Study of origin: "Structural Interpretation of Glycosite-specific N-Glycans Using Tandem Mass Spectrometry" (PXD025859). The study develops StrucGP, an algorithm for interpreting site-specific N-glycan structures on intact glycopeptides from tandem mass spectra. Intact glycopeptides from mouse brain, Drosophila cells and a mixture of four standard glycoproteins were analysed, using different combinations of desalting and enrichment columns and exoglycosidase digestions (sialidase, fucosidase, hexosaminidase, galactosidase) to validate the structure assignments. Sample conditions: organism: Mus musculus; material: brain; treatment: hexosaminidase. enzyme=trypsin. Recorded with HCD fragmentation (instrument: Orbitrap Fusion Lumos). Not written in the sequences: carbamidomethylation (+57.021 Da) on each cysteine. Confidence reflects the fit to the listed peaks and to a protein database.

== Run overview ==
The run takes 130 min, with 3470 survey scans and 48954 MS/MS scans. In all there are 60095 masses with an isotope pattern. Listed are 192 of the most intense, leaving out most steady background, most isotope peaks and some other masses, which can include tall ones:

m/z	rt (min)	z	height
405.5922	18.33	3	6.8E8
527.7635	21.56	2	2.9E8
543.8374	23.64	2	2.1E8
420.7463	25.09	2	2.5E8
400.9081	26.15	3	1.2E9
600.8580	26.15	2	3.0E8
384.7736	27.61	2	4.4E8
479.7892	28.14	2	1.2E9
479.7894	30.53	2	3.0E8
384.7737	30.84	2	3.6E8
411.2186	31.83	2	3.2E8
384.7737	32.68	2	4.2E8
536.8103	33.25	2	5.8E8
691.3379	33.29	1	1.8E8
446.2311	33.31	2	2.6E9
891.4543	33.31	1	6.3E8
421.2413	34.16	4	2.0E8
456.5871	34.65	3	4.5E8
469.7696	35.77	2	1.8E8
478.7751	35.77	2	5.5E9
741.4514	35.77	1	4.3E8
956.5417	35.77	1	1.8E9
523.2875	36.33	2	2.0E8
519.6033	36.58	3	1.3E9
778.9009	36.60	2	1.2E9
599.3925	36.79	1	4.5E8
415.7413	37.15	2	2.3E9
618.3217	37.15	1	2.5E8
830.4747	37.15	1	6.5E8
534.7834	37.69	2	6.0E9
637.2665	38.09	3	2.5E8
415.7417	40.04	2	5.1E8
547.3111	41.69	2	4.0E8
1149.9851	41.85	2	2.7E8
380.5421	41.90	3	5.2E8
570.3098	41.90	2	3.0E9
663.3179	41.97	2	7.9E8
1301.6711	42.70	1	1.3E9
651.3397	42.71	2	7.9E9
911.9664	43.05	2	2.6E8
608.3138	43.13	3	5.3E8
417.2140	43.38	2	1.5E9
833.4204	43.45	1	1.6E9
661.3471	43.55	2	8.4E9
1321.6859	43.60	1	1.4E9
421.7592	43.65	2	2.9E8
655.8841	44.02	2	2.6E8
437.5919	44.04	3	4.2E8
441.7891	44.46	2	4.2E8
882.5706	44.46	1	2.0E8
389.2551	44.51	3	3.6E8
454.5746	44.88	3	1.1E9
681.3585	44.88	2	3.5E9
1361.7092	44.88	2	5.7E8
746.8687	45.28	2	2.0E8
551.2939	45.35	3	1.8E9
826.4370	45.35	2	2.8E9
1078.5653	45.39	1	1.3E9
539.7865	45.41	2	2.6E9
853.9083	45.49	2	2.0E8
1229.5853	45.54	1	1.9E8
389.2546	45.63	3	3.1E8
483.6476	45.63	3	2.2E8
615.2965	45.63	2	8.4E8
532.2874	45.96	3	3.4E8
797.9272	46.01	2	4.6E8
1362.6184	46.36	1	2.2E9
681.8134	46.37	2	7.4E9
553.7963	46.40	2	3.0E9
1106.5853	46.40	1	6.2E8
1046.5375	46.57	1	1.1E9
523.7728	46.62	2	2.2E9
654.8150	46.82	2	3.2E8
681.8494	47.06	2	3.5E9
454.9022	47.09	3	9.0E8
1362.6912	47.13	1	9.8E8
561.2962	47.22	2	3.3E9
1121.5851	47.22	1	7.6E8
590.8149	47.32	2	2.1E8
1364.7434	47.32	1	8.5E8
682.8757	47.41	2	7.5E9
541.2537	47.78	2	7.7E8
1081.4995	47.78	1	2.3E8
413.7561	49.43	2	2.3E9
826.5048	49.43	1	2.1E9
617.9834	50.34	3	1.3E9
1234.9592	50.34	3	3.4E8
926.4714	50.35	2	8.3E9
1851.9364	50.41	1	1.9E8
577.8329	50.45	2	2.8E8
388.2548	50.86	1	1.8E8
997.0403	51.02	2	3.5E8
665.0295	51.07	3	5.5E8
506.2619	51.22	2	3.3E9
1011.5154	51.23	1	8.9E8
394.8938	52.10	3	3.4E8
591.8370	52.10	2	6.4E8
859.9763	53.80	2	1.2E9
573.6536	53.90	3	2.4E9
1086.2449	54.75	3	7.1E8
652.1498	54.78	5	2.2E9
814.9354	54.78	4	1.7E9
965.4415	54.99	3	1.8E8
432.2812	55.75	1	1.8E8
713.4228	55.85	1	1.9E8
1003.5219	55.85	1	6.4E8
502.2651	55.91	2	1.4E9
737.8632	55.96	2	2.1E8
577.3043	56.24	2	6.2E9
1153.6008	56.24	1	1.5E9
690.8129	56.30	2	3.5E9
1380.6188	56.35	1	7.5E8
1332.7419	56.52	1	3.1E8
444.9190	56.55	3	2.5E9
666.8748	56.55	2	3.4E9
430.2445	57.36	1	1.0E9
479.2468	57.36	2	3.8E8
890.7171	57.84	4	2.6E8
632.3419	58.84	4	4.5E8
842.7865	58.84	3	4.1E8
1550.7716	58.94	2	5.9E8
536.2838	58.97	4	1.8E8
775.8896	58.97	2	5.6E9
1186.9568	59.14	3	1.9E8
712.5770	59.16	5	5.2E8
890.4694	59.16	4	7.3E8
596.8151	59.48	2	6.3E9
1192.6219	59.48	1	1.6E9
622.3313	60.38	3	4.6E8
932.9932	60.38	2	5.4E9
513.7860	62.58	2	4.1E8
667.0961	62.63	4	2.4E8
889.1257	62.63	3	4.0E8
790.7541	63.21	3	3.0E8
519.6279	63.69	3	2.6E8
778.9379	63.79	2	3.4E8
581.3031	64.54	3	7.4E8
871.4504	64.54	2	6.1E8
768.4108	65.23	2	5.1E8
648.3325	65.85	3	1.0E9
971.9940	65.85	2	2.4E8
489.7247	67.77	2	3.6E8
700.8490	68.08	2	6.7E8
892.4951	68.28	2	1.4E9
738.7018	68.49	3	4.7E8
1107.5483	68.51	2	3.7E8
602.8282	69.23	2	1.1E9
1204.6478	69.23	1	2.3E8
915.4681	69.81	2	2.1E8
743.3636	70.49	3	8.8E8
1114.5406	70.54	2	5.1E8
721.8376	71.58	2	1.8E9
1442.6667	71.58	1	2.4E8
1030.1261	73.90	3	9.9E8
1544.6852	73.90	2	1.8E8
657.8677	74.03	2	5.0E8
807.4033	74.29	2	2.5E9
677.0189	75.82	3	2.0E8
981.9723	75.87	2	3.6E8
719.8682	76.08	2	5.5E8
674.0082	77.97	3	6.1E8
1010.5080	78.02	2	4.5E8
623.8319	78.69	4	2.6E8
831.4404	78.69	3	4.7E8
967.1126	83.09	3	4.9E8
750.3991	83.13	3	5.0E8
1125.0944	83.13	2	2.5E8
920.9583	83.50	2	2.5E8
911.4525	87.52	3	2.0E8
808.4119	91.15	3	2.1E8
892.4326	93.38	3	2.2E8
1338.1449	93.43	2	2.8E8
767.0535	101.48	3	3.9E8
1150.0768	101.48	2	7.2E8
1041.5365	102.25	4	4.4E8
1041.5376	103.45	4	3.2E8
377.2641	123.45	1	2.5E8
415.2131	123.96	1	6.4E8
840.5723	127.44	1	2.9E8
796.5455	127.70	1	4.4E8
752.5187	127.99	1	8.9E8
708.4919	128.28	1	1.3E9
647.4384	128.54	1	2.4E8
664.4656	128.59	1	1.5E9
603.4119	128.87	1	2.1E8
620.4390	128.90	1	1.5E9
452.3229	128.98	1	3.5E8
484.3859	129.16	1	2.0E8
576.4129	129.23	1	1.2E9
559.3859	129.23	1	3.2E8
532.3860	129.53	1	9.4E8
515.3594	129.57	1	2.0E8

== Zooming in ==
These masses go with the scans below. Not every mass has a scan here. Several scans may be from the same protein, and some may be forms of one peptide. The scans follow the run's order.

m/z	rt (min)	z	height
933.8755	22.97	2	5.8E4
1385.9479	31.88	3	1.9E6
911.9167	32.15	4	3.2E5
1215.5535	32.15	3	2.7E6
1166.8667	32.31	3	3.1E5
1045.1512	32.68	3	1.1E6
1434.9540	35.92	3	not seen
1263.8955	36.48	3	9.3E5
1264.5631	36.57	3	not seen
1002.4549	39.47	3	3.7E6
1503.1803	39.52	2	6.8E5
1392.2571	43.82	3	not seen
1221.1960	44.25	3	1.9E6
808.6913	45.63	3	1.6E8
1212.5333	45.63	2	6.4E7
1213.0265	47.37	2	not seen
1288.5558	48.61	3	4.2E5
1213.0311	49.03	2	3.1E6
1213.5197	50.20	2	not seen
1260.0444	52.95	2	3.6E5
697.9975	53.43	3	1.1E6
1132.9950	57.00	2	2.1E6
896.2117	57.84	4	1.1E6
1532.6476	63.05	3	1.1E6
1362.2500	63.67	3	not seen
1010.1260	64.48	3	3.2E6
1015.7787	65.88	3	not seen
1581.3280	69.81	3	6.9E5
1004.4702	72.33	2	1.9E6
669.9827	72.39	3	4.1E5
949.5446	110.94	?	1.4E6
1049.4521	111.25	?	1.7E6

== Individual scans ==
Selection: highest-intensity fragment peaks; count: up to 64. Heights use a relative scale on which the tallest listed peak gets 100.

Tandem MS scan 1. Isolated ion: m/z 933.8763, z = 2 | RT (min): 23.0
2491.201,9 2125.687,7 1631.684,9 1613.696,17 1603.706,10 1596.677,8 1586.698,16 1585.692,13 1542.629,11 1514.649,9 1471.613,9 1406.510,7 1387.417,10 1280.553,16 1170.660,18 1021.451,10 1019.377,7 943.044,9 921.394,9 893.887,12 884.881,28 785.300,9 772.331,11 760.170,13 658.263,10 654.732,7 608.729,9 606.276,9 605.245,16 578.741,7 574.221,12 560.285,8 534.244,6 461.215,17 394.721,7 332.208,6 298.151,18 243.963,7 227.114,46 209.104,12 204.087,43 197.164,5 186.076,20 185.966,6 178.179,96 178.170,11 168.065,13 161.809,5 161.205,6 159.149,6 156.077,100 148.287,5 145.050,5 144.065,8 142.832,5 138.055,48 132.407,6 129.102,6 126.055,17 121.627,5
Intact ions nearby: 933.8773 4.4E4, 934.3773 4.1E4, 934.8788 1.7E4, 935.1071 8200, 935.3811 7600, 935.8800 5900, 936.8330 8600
Interpreted peaks: 156.08 is y(1) +H; 227.11 is y(2) +A; 298.15 is y(3) +A; 461.22 is y(4) +Y; 560.29 is y(5) +V; 1019.38 is b(8); 574.22 is b(9)^2 +Q; 785.30 is b(12)^2 +CVY; 209.10 is y(2)-H2O; 606.28 is b(5)-H3PO4; 921.39 is b(8)-H3PO4; 605.25 is b(10)-H3PO4^2; 1471.61 is b(12)-H3PO4; 1613.70 is b(14)-H3PO4; 884.88 is prec-H3PO4^2
Top candidate: NHRES(+79.97)NSNQCVYAAH
P(correct): 0.80
Not ruled out: NHRESNS(+79.97)NQCVYAAH - 0.15
The site of the modification is ambiguous.

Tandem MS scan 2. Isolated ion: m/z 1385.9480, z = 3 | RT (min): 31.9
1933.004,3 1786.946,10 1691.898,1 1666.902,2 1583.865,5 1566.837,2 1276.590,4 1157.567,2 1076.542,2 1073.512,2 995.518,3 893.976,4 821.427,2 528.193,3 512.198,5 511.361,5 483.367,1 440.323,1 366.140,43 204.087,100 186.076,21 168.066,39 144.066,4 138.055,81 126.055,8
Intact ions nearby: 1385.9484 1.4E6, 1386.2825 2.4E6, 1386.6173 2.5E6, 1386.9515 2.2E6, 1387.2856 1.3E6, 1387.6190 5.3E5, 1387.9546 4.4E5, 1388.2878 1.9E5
Interpreted peaks: -
Top candidate: unassigned

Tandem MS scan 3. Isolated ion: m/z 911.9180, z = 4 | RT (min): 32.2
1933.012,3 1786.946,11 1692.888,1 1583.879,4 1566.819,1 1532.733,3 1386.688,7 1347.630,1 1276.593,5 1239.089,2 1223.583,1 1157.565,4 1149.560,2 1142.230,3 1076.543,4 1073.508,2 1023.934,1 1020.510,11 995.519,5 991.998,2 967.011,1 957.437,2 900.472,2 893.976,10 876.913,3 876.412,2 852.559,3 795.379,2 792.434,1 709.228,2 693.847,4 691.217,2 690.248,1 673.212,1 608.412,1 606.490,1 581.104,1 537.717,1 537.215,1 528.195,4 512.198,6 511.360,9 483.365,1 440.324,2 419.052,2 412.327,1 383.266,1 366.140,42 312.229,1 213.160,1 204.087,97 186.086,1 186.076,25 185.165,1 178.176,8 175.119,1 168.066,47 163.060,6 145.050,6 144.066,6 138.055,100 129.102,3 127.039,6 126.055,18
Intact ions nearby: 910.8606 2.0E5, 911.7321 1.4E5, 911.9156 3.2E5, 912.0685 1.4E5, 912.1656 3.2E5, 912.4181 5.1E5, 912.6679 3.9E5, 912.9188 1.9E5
Interpreted peaks: 1073.51 is y(10); 440.32 is b(4); 511.36 is b(5) +A; 608.41 is b(6) +P; 129.10 is y(1)-H2O; 412.33 is a(4); 483.37 is a(5); 138.06 is oxonium HexNAc fragment; 144.07 is oxonium HexNAc fragment; 168.07 is oxonium HexNAc-2H2O; 186.08 is oxonium HexNAc-H2O; 204.09 is oxonium HexNAc; 366.14 is oxonium HexHexNAc; 512.20 is oxonium HexHexNAcFuc; 528.20 is oxonium Hex2HexNAc; 792.43 is Y0^2; 893.98 is Y1^2; 967.01 is Y1+Fuc^2; 995.52 is Y2^2; 1076.54 is Y3^2; 1157.57 is Y4^2; 1583.88 is Y0; 1786.95 is Y1; 1933.01 is Y1+Fuc; 185.17 is internal VL-CO; 186.09 is internal AN; 213.16 is internal VL; 312.23 is internal VLV; 383.27 is internal VLVA
Top candidate: KVLVAPPSEEANTTK, glycosylated (about 2061 Da of glycan, composition uncertain)
P(correct): 0.90
Not ruled out: n/a

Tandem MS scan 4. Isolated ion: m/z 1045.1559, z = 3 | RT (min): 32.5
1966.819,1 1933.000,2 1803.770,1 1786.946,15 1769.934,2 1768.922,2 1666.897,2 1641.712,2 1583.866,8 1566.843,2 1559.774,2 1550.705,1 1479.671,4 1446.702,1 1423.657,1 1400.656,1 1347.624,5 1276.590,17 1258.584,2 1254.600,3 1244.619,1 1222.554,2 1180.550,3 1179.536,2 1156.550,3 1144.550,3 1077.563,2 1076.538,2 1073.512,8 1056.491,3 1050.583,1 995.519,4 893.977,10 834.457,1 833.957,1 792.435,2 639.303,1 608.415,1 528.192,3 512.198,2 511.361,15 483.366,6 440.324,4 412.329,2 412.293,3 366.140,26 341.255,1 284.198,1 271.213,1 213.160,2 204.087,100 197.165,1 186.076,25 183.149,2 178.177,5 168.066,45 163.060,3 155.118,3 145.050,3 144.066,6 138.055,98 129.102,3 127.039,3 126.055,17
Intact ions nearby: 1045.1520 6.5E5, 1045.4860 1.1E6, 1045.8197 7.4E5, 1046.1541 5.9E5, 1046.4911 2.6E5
Interpreted peaks: 1073.51 is y(10); 1144.55 is y(11) +A; 341.26 is b(3) +KVL; 440.32 is b(4) +V; 511.36 is b(5) +A; 608.42 is b(6) +P; 1050.58 is b(10); 129.10 is y(1)-H2O; 1056.49 is y(10)-NH3; 412.33 is a(4); 483.37 is a(5); 138.06 is oxonium HexNAc fragment; 144.07 is oxonium HexNAc fragment; 168.07 is oxonium HexNAc-2H2O; 186.08 is oxonium HexNAc-H2O; 204.09 is oxonium HexNAc; 366.14 is oxonium HexHexNAc; 512.20 is oxonium HexHexNAcFuc; 528.19 is oxonium Hex2HexNAc; 792.44 is Y0^2; 893.98 is Y1^2; 995.52 is Y2^2; 1076.54 is Y3^2; 1583.87 is Y0; 1786.95 is Y1; 1933.00 is Y1+Fuc; 213.16 is internal VL; 284.20 is internal LVA
Top candidate: KVLVAPPSEEANTTK plus an N-glycan near 1550 Da; its composition is open
P(correct): 0.90
Not ruled out: n/a

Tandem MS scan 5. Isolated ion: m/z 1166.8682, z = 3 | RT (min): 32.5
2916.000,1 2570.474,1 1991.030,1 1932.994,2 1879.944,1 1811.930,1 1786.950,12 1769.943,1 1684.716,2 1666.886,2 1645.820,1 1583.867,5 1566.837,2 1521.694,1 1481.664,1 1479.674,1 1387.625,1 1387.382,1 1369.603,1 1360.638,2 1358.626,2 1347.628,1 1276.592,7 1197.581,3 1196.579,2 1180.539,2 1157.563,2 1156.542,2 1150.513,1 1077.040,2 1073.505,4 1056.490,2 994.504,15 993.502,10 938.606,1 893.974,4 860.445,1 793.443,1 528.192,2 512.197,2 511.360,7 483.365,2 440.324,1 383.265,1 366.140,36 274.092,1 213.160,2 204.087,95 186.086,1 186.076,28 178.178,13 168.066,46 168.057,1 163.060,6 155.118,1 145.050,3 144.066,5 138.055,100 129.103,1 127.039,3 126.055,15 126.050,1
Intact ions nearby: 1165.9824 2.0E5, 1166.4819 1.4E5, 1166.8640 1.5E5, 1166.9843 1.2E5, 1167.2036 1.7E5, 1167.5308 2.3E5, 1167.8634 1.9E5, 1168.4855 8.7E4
Interpreted peaks: -
Top candidate: unknown

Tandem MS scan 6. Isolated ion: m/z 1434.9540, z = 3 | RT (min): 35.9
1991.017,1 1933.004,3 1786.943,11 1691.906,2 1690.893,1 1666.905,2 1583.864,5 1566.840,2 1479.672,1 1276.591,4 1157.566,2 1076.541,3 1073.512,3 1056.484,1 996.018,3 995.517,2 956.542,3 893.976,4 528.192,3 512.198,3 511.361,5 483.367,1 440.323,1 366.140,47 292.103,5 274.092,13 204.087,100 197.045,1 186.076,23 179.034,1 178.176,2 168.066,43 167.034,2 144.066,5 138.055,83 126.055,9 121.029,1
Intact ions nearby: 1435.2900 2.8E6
Interpreted peaks: -
Top candidate: no peptide assigned

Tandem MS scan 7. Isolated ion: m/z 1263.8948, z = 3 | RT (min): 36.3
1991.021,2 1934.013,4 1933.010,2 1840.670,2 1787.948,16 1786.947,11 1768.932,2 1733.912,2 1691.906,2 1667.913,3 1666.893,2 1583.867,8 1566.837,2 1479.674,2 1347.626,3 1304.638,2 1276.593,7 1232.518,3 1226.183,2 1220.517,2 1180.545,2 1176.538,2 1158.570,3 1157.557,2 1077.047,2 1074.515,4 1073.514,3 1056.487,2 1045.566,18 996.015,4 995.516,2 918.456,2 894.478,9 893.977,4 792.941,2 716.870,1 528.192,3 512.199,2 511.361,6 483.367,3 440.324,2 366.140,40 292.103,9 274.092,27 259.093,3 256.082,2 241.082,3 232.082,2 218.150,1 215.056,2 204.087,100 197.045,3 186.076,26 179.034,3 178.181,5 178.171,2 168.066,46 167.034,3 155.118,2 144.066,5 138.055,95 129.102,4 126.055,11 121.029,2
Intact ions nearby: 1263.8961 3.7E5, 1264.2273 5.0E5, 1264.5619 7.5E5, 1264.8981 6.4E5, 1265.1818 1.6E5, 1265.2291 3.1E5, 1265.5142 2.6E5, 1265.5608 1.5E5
Interpreted peaks: -
Top candidate: unassigned

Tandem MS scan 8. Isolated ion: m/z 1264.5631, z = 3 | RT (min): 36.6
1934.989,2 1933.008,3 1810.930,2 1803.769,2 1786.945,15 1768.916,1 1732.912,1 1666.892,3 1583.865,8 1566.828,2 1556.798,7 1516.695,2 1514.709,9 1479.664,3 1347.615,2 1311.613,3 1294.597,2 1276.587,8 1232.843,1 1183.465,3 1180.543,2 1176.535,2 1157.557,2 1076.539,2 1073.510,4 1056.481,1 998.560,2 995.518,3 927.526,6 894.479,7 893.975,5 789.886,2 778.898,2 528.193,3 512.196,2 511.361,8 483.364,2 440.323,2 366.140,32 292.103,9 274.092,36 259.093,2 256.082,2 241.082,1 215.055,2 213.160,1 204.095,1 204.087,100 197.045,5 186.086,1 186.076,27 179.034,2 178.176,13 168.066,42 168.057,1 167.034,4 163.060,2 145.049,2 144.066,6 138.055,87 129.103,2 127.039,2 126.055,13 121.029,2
Interpreted peaks: -
Top candidate: unknown

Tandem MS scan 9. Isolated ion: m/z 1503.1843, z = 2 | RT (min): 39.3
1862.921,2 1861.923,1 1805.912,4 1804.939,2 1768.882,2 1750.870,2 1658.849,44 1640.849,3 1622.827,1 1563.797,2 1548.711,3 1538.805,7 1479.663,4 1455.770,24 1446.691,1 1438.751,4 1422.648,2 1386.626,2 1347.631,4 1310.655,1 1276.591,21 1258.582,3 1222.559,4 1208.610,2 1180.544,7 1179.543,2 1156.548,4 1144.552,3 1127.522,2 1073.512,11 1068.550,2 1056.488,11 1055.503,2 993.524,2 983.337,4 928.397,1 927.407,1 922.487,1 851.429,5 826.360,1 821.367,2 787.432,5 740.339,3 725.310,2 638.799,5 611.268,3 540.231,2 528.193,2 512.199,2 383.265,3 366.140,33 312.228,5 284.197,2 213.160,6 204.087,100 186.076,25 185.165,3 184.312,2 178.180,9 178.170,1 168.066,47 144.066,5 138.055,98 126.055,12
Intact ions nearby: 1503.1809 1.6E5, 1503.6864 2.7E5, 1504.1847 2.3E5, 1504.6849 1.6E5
Interpreted peaks: 1073.51 is y(10); 1144.55 is y(11) +A; 213.16 is b(2) +VL; 312.23 is b(3) +V; 383.27 is b(4) +A; 922.49 is b(9); 993.52 is b(10) +A; 1208.61 is b(12) +NT; 1055.50 is y(10)-H2O; 1056.49 is y(10)-NH3; 1127.52 is y(11)-NH3; 185.17 is a(2); 138.06 is oxonium HexNAc fragment; 144.07 is oxonium HexNAc fragment; 168.07 is oxonium HexNAc-2H2O; 186.08 is oxonium HexNAc-H2O; 204.09 is oxonium HexNAc; 366.14 is oxonium HexHexNAc; 512.20 is oxonium HexHexNAcFuc; 528.19 is oxonium Hex2HexNAc; 1455.77 is Y0; 1658.85 is Y1; 1861.92 is Y2; 284.20 is internal LVA; 540.23 is internal PPSEE; 611.27 is internal PPSEEA; 1862.92 is Y2+i
Top candidate: VLVAPPSEEANTTK plus an N-glycan near 1550 Da; its composition is open
P(correct): 0.90
Not ruled out: n/a

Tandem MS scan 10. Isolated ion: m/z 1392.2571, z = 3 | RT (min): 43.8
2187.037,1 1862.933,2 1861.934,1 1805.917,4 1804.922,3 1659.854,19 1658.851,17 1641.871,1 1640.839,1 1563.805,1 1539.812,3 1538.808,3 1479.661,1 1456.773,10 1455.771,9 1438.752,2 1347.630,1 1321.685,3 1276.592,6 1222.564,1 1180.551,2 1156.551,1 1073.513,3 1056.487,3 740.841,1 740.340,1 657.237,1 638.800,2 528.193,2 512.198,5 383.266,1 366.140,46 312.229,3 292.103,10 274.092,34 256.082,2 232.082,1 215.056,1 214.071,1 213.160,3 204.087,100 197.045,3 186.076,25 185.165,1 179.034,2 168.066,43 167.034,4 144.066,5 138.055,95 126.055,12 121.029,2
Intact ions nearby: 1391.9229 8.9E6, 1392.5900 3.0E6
Interpreted peaks: 1073.51 is y(10); 213.16 is b(2) +VL; 312.23 is b(3) +V; 383.27 is b(4) +A; 1056.49 is y(10)-NH3; 185.17 is a(2); 138.06 is oxonium HexNAc fragment; 144.07 is oxonium HexNAc fragment; 168.07 is oxonium HexNAc-2H2O; 186.08 is oxonium HexNAc-H2O; 204.09 is oxonium HexNAc; 366.14 is oxonium HexHexNAc; 528.19 is oxonium Hex2HexNAc; 1455.77 is Y0; 1658.85 is Y1; 1861.93 is Y2; 1456.77 is Y0+i; 1659.85 is Y1+i; 1862.93 is Y2+i
Top candidate: VLVAPPSEEANTTK plus an N-glycan near 2718 Da; its composition is open, taking the precursor as the M+1 isotope peak
P(correct): 0.90
Not ruled out: n/a

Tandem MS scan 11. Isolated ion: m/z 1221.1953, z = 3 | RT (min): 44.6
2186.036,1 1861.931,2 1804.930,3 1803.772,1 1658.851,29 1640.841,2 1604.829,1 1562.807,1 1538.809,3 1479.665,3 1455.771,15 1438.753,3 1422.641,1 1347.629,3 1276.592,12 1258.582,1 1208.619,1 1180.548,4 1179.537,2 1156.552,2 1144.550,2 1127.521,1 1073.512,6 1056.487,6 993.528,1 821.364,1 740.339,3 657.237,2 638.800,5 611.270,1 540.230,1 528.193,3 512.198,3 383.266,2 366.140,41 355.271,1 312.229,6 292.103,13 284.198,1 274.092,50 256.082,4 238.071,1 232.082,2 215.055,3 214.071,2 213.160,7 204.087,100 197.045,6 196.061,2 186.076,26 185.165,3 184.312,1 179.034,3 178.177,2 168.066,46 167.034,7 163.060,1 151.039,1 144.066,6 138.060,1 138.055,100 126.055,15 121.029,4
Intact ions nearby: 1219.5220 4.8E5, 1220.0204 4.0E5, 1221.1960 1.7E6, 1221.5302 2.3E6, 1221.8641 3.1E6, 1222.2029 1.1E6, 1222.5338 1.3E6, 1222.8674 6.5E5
Interpreted peaks: 1073.51 is y(10); 1144.55 is y(11) +A; 213.16 is b(2) +VL; 312.23 is b(3) +V; 383.27 is b(4) +A; 993.53 is b(10); 1208.62 is b(12) +NT; 1056.49 is y(10)-NH3; 1127.52 is y(11)-NH3; 185.17 is a(2); 355.27 is a(4); 138.06 is oxonium HexNAc fragment; 144.07 is oxonium HexNAc fragment; 168.07 is oxonium HexNAc-2H2O; 186.08 is oxonium HexNAc-H2O; 204.09 is oxonium HexNAc; 274.09 is oxonium NeuAc-H2O; 292.10 is oxonium NeuAc; 366.14 is oxonium HexHexNAc; 512.20 is oxonium HexHexNAcFuc; 528.19 is oxonium Hex2HexNAc; 657.24 is oxonium HexHexNAcNeuAc; 1455.77 is Y0; 1658.85 is Y1; 1861.93 is Y2; 2186.04 is Y4; 284.20 is internal LVA; 540.23 is internal PPSEE; 611.27 is internal PPSEEA
Top candidate: VLVAPPSEEANTTK with an N-glycan of about 2206 Da, composition not settled
P(correct): 0.90
Not ruled out: n/a

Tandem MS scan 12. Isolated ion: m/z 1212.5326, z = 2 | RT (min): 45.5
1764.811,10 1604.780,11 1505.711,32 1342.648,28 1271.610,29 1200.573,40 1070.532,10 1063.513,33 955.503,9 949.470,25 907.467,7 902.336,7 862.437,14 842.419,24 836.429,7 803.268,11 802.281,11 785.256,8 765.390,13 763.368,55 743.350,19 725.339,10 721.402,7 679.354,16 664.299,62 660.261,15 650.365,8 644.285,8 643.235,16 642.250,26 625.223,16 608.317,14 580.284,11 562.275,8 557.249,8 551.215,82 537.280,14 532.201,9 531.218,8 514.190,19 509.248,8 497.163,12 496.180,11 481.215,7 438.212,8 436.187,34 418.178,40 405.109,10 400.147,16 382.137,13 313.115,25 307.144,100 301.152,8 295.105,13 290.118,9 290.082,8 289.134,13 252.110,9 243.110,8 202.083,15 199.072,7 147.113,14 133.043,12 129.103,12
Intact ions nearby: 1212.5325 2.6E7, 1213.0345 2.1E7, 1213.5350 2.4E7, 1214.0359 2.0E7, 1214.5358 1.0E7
Interpreted peaks: 147.11 is y(1) +K; 307.14 is y(2) +C; 436.19 is y(3) +E; 551.22 is y(4) +D; 664.30 is y(5) +I; 763.37 is y(6) +V; 862.44 is y(7) +V; 949.47 is y(8) +S; 1063.51 is y(9) +N; 1200.57 is y(10) +H; 1271.61 is y(11) +A; 1342.65 is y(12) +A; 1505.71 is y(13) +Y; 1604.78 is y(14) +V; 1764.81 is y(15) +C; 532.20 is b(5); 660.26 is b(6) +Q; 129.10 is y(1)-H2O; 289.13 is y(2)-H2O; 290.12 is y(2)-NH3; 418.18 is y(3)-H2O; 199.07 is b(2)-H2O; 313.12 is b(3)-H2O; 400.15 is b(4)-H2O; 514.19 is b(5)-H2O; 642.25 is b(6)-H2O; 643.24 is b(6)-NH3; 802.28 is b(7)-H2O; 803.27 is b(7)-NH3; 902.34 is b(8)-NH3; 202.08 is internal SN; 243.11 is internal NQ; 252.11 is internal HN; 290.08 is internal EC; 301.15 is internal NSV; 405.11 is internal DEC; 438.21 is internal HNSV; 133.04 is imm C(cam)
Top candidate: ESNSNQCVYAAHNSVVIDECK
P(correct): 0.98
Not ruled out: n/a

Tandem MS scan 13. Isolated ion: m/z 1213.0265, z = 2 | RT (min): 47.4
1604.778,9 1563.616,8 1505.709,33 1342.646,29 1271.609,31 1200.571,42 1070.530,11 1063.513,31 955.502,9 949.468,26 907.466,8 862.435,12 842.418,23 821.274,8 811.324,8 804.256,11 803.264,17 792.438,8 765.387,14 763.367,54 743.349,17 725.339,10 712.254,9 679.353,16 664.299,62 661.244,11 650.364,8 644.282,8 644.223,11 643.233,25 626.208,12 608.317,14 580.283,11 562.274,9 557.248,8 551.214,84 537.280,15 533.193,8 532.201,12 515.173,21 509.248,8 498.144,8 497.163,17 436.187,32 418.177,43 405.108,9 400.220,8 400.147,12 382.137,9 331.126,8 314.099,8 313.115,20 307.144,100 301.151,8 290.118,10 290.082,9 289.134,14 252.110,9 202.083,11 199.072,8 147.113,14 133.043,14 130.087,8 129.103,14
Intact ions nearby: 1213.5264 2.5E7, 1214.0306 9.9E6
Against scan 12, the neutral mass is about 0.99 Da heavier. Recurring here: that scan's y(7), y(8), y(9), y(10), y(11), y(12), y(13) and y(14). Shifted by that mass: that scan's b(6) to 661.24.
Interpreted peaks: 147.11 is y(1) +K; 307.14 is y(2) +C; 436.19 is y(3) +E; 551.21 is y(4) +D; 664.30 is y(5) +I; 763.37 is y(6) +V; 862.44 is y(7) +V; 949.47 is y(8) +S; 1063.51 is y(9) +N; 1200.57 is y(10) +H; 1271.61 is y(11) +A; 1342.65 is y(12) +A; 1505.71 is y(13) +Y; 1604.78 is y(14) +V; 331.13 is b(3) +ESN; 661.24 is b(6) +SN(+0.98)Q; 821.27 is b(7) +C; 1563.62 is b(14); 129.10 is y(1)-H2O; 130.09 is y(1)-NH3; 289.13 is y(2)-H2O; 290.12 is y(2)-NH3; 418.18 is y(3)-H2O; 199.07 is b(2)-H2O; 313.12 is b(3)-H2O; 314.10 is b(3)-NH3; 400.15 is b(4)-H2O; 515.17 is b(5)-H2O; 643.23 is b(6)-H2O; 644.22 is b(6)-NH3; 803.26 is b(7)-H2O; 804.26 is b(7)-NH3; 202.08 is internal SN; 252.11 is internal HN; 290.08 is internal EC; 301.15 is internal NSV; 400.22 is internal NSVV; 405.11 is internal DEC; 133.04 is imm C(cam)
Top candidate: ESNSN(+0.98)QCVYAAHNSVVIDECK
P(correct): 0.65
Not ruled out: ESNSNQ(+0.98)CVYAAHNSVVIDECK - 0.30
The site of the modification is ambiguous.

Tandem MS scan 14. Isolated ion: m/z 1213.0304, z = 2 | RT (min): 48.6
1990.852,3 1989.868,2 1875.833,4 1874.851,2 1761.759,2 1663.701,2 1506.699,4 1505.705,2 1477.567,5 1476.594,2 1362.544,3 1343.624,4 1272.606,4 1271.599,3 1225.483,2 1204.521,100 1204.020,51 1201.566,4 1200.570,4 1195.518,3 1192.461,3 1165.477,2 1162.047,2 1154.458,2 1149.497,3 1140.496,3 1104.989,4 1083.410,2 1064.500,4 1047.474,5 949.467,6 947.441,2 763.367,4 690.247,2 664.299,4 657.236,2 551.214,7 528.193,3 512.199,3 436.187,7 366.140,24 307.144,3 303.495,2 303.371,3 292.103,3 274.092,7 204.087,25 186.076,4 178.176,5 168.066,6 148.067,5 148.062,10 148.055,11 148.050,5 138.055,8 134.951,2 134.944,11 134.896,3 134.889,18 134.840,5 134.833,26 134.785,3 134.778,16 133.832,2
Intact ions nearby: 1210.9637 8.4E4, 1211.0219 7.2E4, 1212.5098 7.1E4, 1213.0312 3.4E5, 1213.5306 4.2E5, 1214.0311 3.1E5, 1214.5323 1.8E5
Compared with scan 12, this peptide measures about 1.00 Da heavier. Recurring here: scan 12's y(3), y(4), y(5), y(6), y(8), y(10), y(11) and y(13).
Interpreted peaks: 307.14 is y(2) +CK; 436.19 is y(3) +E; 551.21 is y(4) +D; 664.30 is y(5) +I; 763.37 is y(6) +V; 949.47 is y(8) +SV; 1200.57 is y(10) +HN; 1271.60 is y(11) +A; 1505.71 is y(13) +YA; 1047.47 is y(18)^2; 1104.99 is y(19)^2 +N(+0.98); 1083.41 is b(9); 1225.48 is b(11) +AA; 1362.54 is b(12) +H; 1476.59 is b(13) +N; 1761.76 is b(16) +SVV; 1874.85 is b(17) +I; 1989.87 is b(18) +D; 1875.83 is y(16)-NH3; 1204.02 is prec-H2O^2; 1204.52 is prec-NH3^2; 1201.57 is y(10)+i; 1272.61 is y(11)+i
Top candidate: ESN(+0.98)SNQCVYAAHNSVVIDECK
P(correct): 0.85
Not ruled out: ESNSNQ(+0.98)CVYAAHNSVVIDECK - 0.05
The site of the modification is ambiguous.

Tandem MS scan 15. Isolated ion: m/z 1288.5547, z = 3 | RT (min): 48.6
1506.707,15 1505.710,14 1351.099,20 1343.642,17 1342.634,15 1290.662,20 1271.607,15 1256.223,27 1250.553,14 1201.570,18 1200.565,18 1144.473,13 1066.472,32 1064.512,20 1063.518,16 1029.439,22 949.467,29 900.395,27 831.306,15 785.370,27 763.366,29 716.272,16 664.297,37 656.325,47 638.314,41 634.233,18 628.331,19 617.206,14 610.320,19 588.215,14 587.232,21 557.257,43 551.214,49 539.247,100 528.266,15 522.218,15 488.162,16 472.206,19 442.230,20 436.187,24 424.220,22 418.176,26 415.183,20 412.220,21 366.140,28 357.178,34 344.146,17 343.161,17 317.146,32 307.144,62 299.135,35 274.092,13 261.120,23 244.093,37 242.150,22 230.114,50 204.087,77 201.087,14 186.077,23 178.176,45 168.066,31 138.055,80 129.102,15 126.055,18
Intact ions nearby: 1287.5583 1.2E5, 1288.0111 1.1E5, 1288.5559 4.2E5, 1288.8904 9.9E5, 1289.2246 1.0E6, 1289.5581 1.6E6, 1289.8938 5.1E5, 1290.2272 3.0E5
Interpreted peaks: 307.14 is y(2) +CK; 436.19 is y(3) +E; 551.21 is y(4) +D; 664.30 is y(5) +I; 763.37 is y(6) +V; 949.47 is y(8) +SV; 1063.52 is y(9) +N; 1200.57 is y(10) +H; 1271.61 is y(11) +A; 1342.63 is y(12) +A; 1505.71 is y(13) +Y; 1144.47 is y(19)^2; 230.11 is b(2) +TQ; 317.15 is b(3) +S; 1066.47 is b(9); 129.10 is y(1)-H2O; 418.18 is y(3)-H2O; 299.14 is b(3)-H2O; 412.22 is b(4)-H2O; 522.22 is internal YDDK; 1201.57 is y(10)+i; 1343.64 is y(12)+i; 1506.71 is y(13)+i
Top candidate: TQSIYDDKN(+0.98)HRESNS(+79.97)NQCVYAAHNSVVIDECK via the M+1 peak
P(correct): 0.45
Not ruled out: TQSIYDDKNHRESNS(+79.97)NQCVYAAHNSVVIDECK via the M+2 peak - 0.15; TQSIYDDKNHRES(+79.97)NSNQCVYAAHNSVVIDECK via the M+2 peak - 0.10; TQSIYDDKNHRESNS(+79.97)N(+0.98)QCVYAAHNSVVIDECK via the M+1 peak - 0.10

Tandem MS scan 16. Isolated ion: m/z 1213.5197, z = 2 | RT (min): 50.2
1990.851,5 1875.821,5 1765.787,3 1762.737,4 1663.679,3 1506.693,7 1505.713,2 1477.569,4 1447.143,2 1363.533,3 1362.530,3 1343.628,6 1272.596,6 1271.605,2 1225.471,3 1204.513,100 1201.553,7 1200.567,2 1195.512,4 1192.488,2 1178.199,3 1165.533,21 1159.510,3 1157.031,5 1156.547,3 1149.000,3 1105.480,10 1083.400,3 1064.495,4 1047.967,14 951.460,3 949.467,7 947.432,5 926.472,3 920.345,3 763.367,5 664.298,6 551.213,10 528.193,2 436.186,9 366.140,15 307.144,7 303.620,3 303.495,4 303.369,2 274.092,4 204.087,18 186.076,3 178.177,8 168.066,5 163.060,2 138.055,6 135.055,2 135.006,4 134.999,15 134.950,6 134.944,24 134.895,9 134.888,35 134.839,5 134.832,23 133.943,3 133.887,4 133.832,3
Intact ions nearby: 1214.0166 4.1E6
Against scan 14, the neutral mass is about 0.98 Da heavier. The peaks in common include that scan's b(11), b(12), y(2), y(3), y(4), y(5), y(6) and y(8). Moved by the same mass: that scan's b(13) to 1477.57, b(16) to 1762.74, b(17) to 1875.82, b(18) to 1990.85, y(10) to 1201.55.
Interpreted peaks: 307.14 is y(2) +CK; 436.19 is y(3) +E; 551.21 is y(4) +D; 664.30 is y(5) +I; 763.37 is y(6) +V; 949.47 is y(8) +SV; 1064.50 is y(9) +N(+0.98); 1201.55 is y(10) +H; 1272.60 is y(11) +A; 1343.63 is y(12) +A; 1506.69 is y(13) +Y; 1765.79 is y(15) +CV; 947.43 is y(16)^2 +Q; 1047.97 is y(18)^2 +SN; 1105.48 is y(19)^2 +N(+0.98); 1149.00 is y(20)^2 +S; 920.35 is b(8); 1083.40 is b(9) +Y; 1225.47 is b(11) +AA; 1362.53 is b(12) +H; 1477.57 is b(13) +N(+0.98); 1663.68 is b(15) +SV; 1762.74 is b(16) +V; 1875.82 is b(17) +I; 1990.85 is b(18) +D; 1204.51 is prec-H2O^2; 1363.53 is b(12)+i
Top candidate: ESN(+0.98)SNQCVYAAHN(+0.98)SVVIDECK
P(correct): 0.90
Not ruled out: ESNSN(+0.98)QCVYAAHN(+0.98)SVVIDECK - 0.05
The site of the modification is ambiguous.

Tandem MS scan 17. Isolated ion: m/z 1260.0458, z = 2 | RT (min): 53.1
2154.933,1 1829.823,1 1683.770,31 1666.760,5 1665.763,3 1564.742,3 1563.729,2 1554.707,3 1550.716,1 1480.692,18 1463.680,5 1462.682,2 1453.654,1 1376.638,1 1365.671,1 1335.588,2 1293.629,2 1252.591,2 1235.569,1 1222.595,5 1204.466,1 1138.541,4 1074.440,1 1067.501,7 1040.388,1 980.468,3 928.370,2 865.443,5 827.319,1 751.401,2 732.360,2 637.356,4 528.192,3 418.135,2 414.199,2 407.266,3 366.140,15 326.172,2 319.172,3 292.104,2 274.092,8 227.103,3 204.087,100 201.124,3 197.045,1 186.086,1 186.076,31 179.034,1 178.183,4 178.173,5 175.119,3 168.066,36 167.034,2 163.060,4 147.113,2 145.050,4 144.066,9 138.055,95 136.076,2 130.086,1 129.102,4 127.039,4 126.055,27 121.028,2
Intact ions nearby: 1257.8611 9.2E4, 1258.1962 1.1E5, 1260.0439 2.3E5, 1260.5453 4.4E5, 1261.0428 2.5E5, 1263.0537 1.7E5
Interpreted peaks: 147.11 is y(1) +K; 407.27 is y(3) +FL; 637.36 is y(5) +TE; 751.40 is y(6) +N; 865.44 is y(7) +N; 980.47 is y(8) +D; 1067.50 is y(9) +S; 1138.54 is y(10) +A; 1252.59 is y(11) +N; 1365.67 is y(12) +L; 414.20 is b(4); 1074.44 is b(10); 129.10 is y(1)-H2O; 130.09 is y(1)-NH3; 827.32 is b(8)-NH3; 928.37 is b(9)-NH3; 201.12 is a(2); 138.06 is oxonium HexNAc fragment; 144.07 is oxonium HexNAc fragment; 168.07 is oxonium HexNAc-2H2O; 186.08 is oxonium HexNAc-H2O; 204.09 is oxonium HexNAc; 366.14 is oxonium HexHexNAc; 528.19 is oxonium Hex2HexNAc; 1480.69 is Y0; 1683.77 is Y1; 1829.82 is Y1+Fuc; 186.09 is internal NA
Top candidate: DLNASDNNTEFLK carrying about 1038 Da of N-glycan of unsettled composition
P(correct): 0.90
Not ruled out: n/a

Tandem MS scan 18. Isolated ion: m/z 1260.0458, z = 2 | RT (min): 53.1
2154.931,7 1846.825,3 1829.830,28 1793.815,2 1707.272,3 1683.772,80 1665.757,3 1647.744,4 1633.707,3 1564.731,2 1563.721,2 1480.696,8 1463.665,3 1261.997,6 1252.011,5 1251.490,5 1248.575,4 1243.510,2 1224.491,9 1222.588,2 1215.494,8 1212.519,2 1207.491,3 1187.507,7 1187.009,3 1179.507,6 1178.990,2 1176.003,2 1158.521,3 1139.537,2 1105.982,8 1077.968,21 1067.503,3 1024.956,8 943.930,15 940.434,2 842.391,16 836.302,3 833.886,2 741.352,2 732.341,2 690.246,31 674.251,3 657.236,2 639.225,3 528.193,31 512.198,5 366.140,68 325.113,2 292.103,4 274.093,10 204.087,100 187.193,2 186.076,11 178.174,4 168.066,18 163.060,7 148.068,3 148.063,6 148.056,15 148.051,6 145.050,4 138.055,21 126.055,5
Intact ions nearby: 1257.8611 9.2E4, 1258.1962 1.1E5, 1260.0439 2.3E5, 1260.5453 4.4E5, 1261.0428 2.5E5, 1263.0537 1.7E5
Interpreted peaks: -
Top candidate: unassigned

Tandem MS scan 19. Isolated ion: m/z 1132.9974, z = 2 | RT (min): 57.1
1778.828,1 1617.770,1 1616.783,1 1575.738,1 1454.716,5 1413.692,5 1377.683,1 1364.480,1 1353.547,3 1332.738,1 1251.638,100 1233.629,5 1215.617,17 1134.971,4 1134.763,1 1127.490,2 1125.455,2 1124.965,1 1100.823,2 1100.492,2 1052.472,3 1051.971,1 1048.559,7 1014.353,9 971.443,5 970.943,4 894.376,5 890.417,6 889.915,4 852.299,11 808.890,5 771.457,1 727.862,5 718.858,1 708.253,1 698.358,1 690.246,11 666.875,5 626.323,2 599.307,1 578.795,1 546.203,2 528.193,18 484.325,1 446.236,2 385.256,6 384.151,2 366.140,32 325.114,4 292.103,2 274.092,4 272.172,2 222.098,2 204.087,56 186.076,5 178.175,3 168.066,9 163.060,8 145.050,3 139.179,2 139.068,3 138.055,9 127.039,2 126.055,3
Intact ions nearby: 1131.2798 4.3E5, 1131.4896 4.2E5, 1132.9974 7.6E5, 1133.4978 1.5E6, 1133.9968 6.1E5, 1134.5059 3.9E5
Interpreted peaks: 385.26 is y(3) +PIR; 484.33 is y(4) +V; 771.46 is y(6) +TW; 138.06 is oxonium HexNAc fragment; 168.07 is oxonium HexNAc-2H2O; 186.08 is oxonium HexNAc-H2O; 204.09 is oxonium HexNAc; 366.14 is oxonium HexHexNAc; 528.19 is oxonium Hex2HexNAc; 626.32 is Y1^2; 727.86 is Y2^2; 808.89 is Y3^2; 889.92 is Y4^2; 970.94 is Y5^2; 1048.56 is Y0; 1251.64 is Y1; 1454.72 is Y2; 1616.78 is Y3; 1778.83 is Y4; 890.42 is Y4^2+i; 971.44 is Y5^2+i
Top candidate: NYTWVPIR carrying about 1216 Da of N-glycan of unsettled composition
P(correct): 0.90
Not ruled out: n/a

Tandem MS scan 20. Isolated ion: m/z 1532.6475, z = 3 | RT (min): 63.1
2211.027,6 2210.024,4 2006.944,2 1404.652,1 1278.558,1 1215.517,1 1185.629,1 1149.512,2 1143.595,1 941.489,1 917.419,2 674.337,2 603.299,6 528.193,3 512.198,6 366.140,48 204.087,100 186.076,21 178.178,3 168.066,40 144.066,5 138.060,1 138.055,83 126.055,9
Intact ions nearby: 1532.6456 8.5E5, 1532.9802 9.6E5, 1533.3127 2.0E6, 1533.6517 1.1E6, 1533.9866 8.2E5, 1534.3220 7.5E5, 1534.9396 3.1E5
Interpreted peaks: 603.30 is y(5); 674.34 is y(6) +A; 917.42 is y(8) +NE; 1149.51 is y(10) +TM; 1278.56 is y(11) +E; 1404.65 is b(13); 138.06 is oxonium HexNAc fragment; 144.07 is oxonium HexNAc fragment; 168.07 is oxonium HexNAc-2H2O; 186.08 is oxonium HexNAc-H2O; 204.09 is oxonium HexNAc; 366.14 is oxonium HexHexNAc; 512.20 is oxonium HexHexNAcFuc; 528.19 is oxonium Hex2HexNAc; 2006.94 is Y0; 2210.02 is Y1; 2211.03 is Y1+i
Top candidate: AVISMLNETMNEAPEETK, glycosylated (about 2588 Da of glycan, composition uncertain), taking the precursor as the M+1 isotope peak
P(correct): 0.90
Not ruled out: n/a

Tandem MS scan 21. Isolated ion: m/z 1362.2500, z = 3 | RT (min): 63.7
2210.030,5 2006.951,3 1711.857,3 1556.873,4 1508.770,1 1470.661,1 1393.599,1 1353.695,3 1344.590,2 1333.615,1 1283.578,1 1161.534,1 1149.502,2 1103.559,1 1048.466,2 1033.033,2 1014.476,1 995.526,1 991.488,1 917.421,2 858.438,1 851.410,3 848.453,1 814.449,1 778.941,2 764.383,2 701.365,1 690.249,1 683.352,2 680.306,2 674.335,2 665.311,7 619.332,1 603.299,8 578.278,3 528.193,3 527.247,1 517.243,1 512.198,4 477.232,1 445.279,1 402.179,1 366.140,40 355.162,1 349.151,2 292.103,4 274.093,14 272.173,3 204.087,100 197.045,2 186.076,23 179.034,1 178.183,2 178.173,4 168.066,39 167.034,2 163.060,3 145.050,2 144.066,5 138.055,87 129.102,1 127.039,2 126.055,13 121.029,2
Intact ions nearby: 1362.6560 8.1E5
Interpreted peaks: 603.30 is y(5); 674.34 is y(6) +A; 917.42 is y(8) +NE; 1048.47 is y(9) +M; 1149.50 is y(10) +T; 858.44 is b(8); 1333.62 is b(12); 129.10 is y(1)-H2O; 138.06 is oxonium HexNAc fragment; 144.07 is oxonium HexNAc fragment; 168.07 is oxonium HexNAc-2H2O; 186.08 is oxonium HexNAc-H2O; 204.09 is oxonium HexNAc; 366.14 is oxonium HexHexNAc; 512.20 is oxonium HexHexNAcFuc; 528.19 is oxonium Hex2HexNAc; 2006.95 is Y0; 2210.03 is Y1
Top candidate: AVISMLNETMNEAPEETK, glycosylated (about 2077 Da of glycan, composition uncertain), taking the precursor as the M+1 isotope peak
P(correct): 0.90
Not ruled out: n/a

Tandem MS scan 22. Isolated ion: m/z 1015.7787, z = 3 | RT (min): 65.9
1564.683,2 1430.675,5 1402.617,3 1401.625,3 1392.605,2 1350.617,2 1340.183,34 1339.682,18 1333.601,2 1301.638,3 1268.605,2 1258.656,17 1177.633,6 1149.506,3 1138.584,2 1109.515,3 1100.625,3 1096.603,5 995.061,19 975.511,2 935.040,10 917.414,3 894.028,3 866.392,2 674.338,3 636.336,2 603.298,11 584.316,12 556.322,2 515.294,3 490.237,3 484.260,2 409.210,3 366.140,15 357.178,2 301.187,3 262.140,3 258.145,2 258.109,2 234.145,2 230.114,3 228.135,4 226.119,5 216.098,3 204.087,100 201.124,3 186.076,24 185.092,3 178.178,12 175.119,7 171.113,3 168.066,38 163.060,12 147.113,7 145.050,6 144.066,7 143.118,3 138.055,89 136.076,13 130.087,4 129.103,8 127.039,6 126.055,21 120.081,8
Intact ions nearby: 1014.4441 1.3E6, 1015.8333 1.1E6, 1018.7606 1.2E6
Interpreted peaks: -
Top candidate: unknown

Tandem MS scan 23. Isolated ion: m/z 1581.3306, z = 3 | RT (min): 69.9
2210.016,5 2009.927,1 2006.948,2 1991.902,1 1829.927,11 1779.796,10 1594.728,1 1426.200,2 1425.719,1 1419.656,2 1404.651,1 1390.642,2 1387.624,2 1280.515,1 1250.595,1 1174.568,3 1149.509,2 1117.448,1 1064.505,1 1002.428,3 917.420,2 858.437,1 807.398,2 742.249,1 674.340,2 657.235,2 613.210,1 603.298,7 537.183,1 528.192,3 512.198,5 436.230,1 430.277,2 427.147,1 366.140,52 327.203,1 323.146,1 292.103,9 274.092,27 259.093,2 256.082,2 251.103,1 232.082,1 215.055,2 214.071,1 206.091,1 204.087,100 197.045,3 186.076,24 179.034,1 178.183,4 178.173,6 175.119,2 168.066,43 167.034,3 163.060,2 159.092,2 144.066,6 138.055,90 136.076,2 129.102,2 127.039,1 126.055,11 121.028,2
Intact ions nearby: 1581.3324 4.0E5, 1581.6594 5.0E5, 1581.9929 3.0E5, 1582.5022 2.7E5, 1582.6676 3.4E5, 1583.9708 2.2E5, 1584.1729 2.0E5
Interpreted peaks: 603.30 is y(5); 674.34 is y(6) +A; 917.42 is y(8) +NE; 1149.51 is y(10) +TM; 858.44 is b(8); 1404.65 is b(13); 129.10 is y(1)-H2O; 1387.62 is b(13)-NH3; 138.06 is oxonium HexNAc fragment; 144.07 is oxonium HexNAc fragment; 168.07 is oxonium HexNAc-2H2O; 186.08 is oxonium HexNAc-H2O; 204.09 is oxonium HexNAc; 274.09 is oxonium NeuAc-H2O; 292.10 is oxonium NeuAc; 366.14 is oxonium HexHexNAc; 512.20 is oxonium HexHexNAcFuc; 528.19 is oxonium Hex2HexNAc; 657.24 is oxonium HexHexNAcNeuAc; 2006.95 is Y0; 2210.02 is Y1; 259.09 is internal EE
Top candidate: AVISMLNETMNEAPEETK carrying about 2733 Da of N-glycan of unsettled composition, taking the precursor as the M+2 isotope peak
P(correct): 0.90
Not ruled out: n/a

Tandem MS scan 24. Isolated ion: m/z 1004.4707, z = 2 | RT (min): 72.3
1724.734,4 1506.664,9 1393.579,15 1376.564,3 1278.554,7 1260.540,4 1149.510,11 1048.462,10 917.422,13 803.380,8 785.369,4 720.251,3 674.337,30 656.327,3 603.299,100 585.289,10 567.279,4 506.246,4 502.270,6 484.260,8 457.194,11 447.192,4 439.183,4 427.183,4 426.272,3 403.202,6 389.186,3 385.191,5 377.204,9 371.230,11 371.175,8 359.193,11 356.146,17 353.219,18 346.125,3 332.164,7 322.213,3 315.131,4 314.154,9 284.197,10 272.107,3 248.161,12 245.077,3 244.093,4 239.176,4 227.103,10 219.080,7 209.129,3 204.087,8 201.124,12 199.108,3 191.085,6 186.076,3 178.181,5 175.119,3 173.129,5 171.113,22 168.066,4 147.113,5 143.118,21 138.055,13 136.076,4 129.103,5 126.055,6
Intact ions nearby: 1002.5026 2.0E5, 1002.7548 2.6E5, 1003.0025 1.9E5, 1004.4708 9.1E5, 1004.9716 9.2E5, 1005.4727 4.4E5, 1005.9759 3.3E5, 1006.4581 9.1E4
Interpreted peaks: 147.11 is y(1) +K; 248.16 is y(2) +T; 377.20 is y(3) +E; 506.25 is y(4) +E; 603.30 is y(5) +P; 674.34 is y(6) +A; 803.38 is y(7) +E; 917.42 is y(8) +N; 1048.46 is y(9) +M; 1149.51 is y(10) +T; 1278.55 is y(11) +E; 1393.58 is y(12) +N(+0.98); 1506.66 is y(13) +L; 1724.73 is y(15) +SM; 171.11 is b(2) +AV; 284.20 is b(3) +I; 371.23 is b(4) +S; 502.27 is b(5) +M; 129.10 is y(1)-H2O; 359.19 is y(3)-H2O; 585.29 is y(5)-H2O; 656.33 is y(6)-H2O; 785.37 is y(7)-H2O; 1260.54 is y(11)-H2O; 1376.56 is y(12)-NH3; 353.22 is b(4)-H2O; 484.26 is b(5)-H2O; 143.12 is a(2); 173.13 is internal IS-CO; 191.09 is internal SM-CO; 199.11 is internal PE-CO; 201.12 is internal IS; 219.08 is internal SM; 227.10 is internal PE; 244.09 is internal NE; 245.08 is internal N(+0.98)E; 314.15 is internal ISM-H2O; 315.13 is internal NEA; 332.16 is internal ISM; 346.13 is internal N(+0.98)ET; 356.15 is internal PEE; 427.18 is internal EAPE; 447.19 is internal SMLN(+0.98); 457.19 is internal PEET
Top candidate: AVISMLN(+0.98)ETMNEAPEETK
P(correct): 0.99
Not ruled out: n/a

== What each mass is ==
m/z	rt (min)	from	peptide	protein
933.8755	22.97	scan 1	NHRES(+79.97)NSNQCVYAAH (site uncertain)	Slc1a2
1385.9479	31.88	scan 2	unlabelled	-
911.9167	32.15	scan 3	KVLVAPPSEEANTTK with an N-glycan of about 2061 Da, composition not settled	Slc1a2
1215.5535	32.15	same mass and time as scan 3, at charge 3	KVLVAPPSEEANTTK carrying about 2061 Da of N-glycan of unsettled composition	Slc1a2
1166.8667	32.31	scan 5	unlabelled	-
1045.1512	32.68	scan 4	KVLVAPPSEEANTTK carrying about 1550 Da of N-glycan of unsettled composition	Slc1a2
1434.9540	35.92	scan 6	unlabelled	-
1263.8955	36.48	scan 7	unlabelled	-
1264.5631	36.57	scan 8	unlabelled	-
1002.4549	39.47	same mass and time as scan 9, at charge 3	VLVAPPSEEANTTK plus an N-glycan near 1550 Da; its composition is open	Slc1a2
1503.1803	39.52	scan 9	VLVAPPSEEANTTK carrying about 1550 Da of N-glycan of unsettled composition	Slc1a2
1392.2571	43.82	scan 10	VLVAPPSEEANTTK, glycosylated (about 2718 Da of glycan, composition uncertain), taking the precursor as the M+1 isotope peak	Slc1a2
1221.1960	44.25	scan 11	VLVAPPSEEANTTK carrying about 2206 Da of N-glycan of unsettled composition	Slc1a2
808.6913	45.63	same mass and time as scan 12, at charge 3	ESNSNQCVYAAHNSVVIDECK	Slc1a2
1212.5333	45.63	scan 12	ESNSNQCVYAAHNSVVIDECK	Slc1a2
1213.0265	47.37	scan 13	ESNSN(+0.98)QCVYAAHNSVVIDECK (site uncertain)	Slc1a2
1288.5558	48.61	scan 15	TQSIYDDKN(+0.98)HRESNS(+79.97)NQCVYAAHNSVVIDECK via the M+1 peak (only a guess)	Slc1a2, if the peptide is right
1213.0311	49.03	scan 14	ESN(+0.98)SNQCVYAAHNSVVIDECK (site uncertain)	Slc1a2
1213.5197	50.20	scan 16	ESN(+0.98)SNQCVYAAHN(+0.98)SVVIDECK (site uncertain)	Slc1a2
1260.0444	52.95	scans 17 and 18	DLNASDNNTEFLK with an N-glycan of about 1038 Da, composition not settled	Cacna2d2
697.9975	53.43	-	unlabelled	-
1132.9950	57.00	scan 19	NYTWVPIR plus an N-glycan near 1216 Da; its composition is open	Cacna2d2
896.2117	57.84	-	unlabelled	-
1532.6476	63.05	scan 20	AVISMLNETMNEAPEETK plus an N-glycan near 2588 Da; its composition is open, taking the precursor as the M+1 isotope peak	Slc1a2
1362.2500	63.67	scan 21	AVISMLNETMNEAPEETK, glycosylated (about 2077 Da of glycan, composition uncertain), taking the precursor as the M+1 isotope peak	Slc1a2
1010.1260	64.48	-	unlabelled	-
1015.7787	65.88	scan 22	unlabelled	-
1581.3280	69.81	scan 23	AVISMLNETMNEAPEETK with an N-glycan of about 2733 Da, composition not settled, taking the precursor as the M+2 isotope peak	Slc1a2
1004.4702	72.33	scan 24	AVISMLN(+0.98)ETMNEAPEETK	Slc1a2
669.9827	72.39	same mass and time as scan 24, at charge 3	AVISMLN(+0.98)ETMNEAPEETK	Slc1a2
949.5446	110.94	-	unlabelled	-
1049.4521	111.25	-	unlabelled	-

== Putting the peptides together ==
- Scans 1, 3, 4, 9, 10, 11, 12, 13, 14, 16, 20, 21, 23 and 24: 5 peptides of Excitatory amino acid transporter 2 (Slc1a2, P43006). These scans cover residues 194-226 and 526-549 of its 572 residues. Scan 15 may belong here too.
- Scans 17 and 19: 2 peptides of Voltage-dependent calcium channel subunit alpha-2/delta-2 (Cacna2d2, Q6PHS9). These scans cover residues 627-634 and 697-709 of its 1154 residues.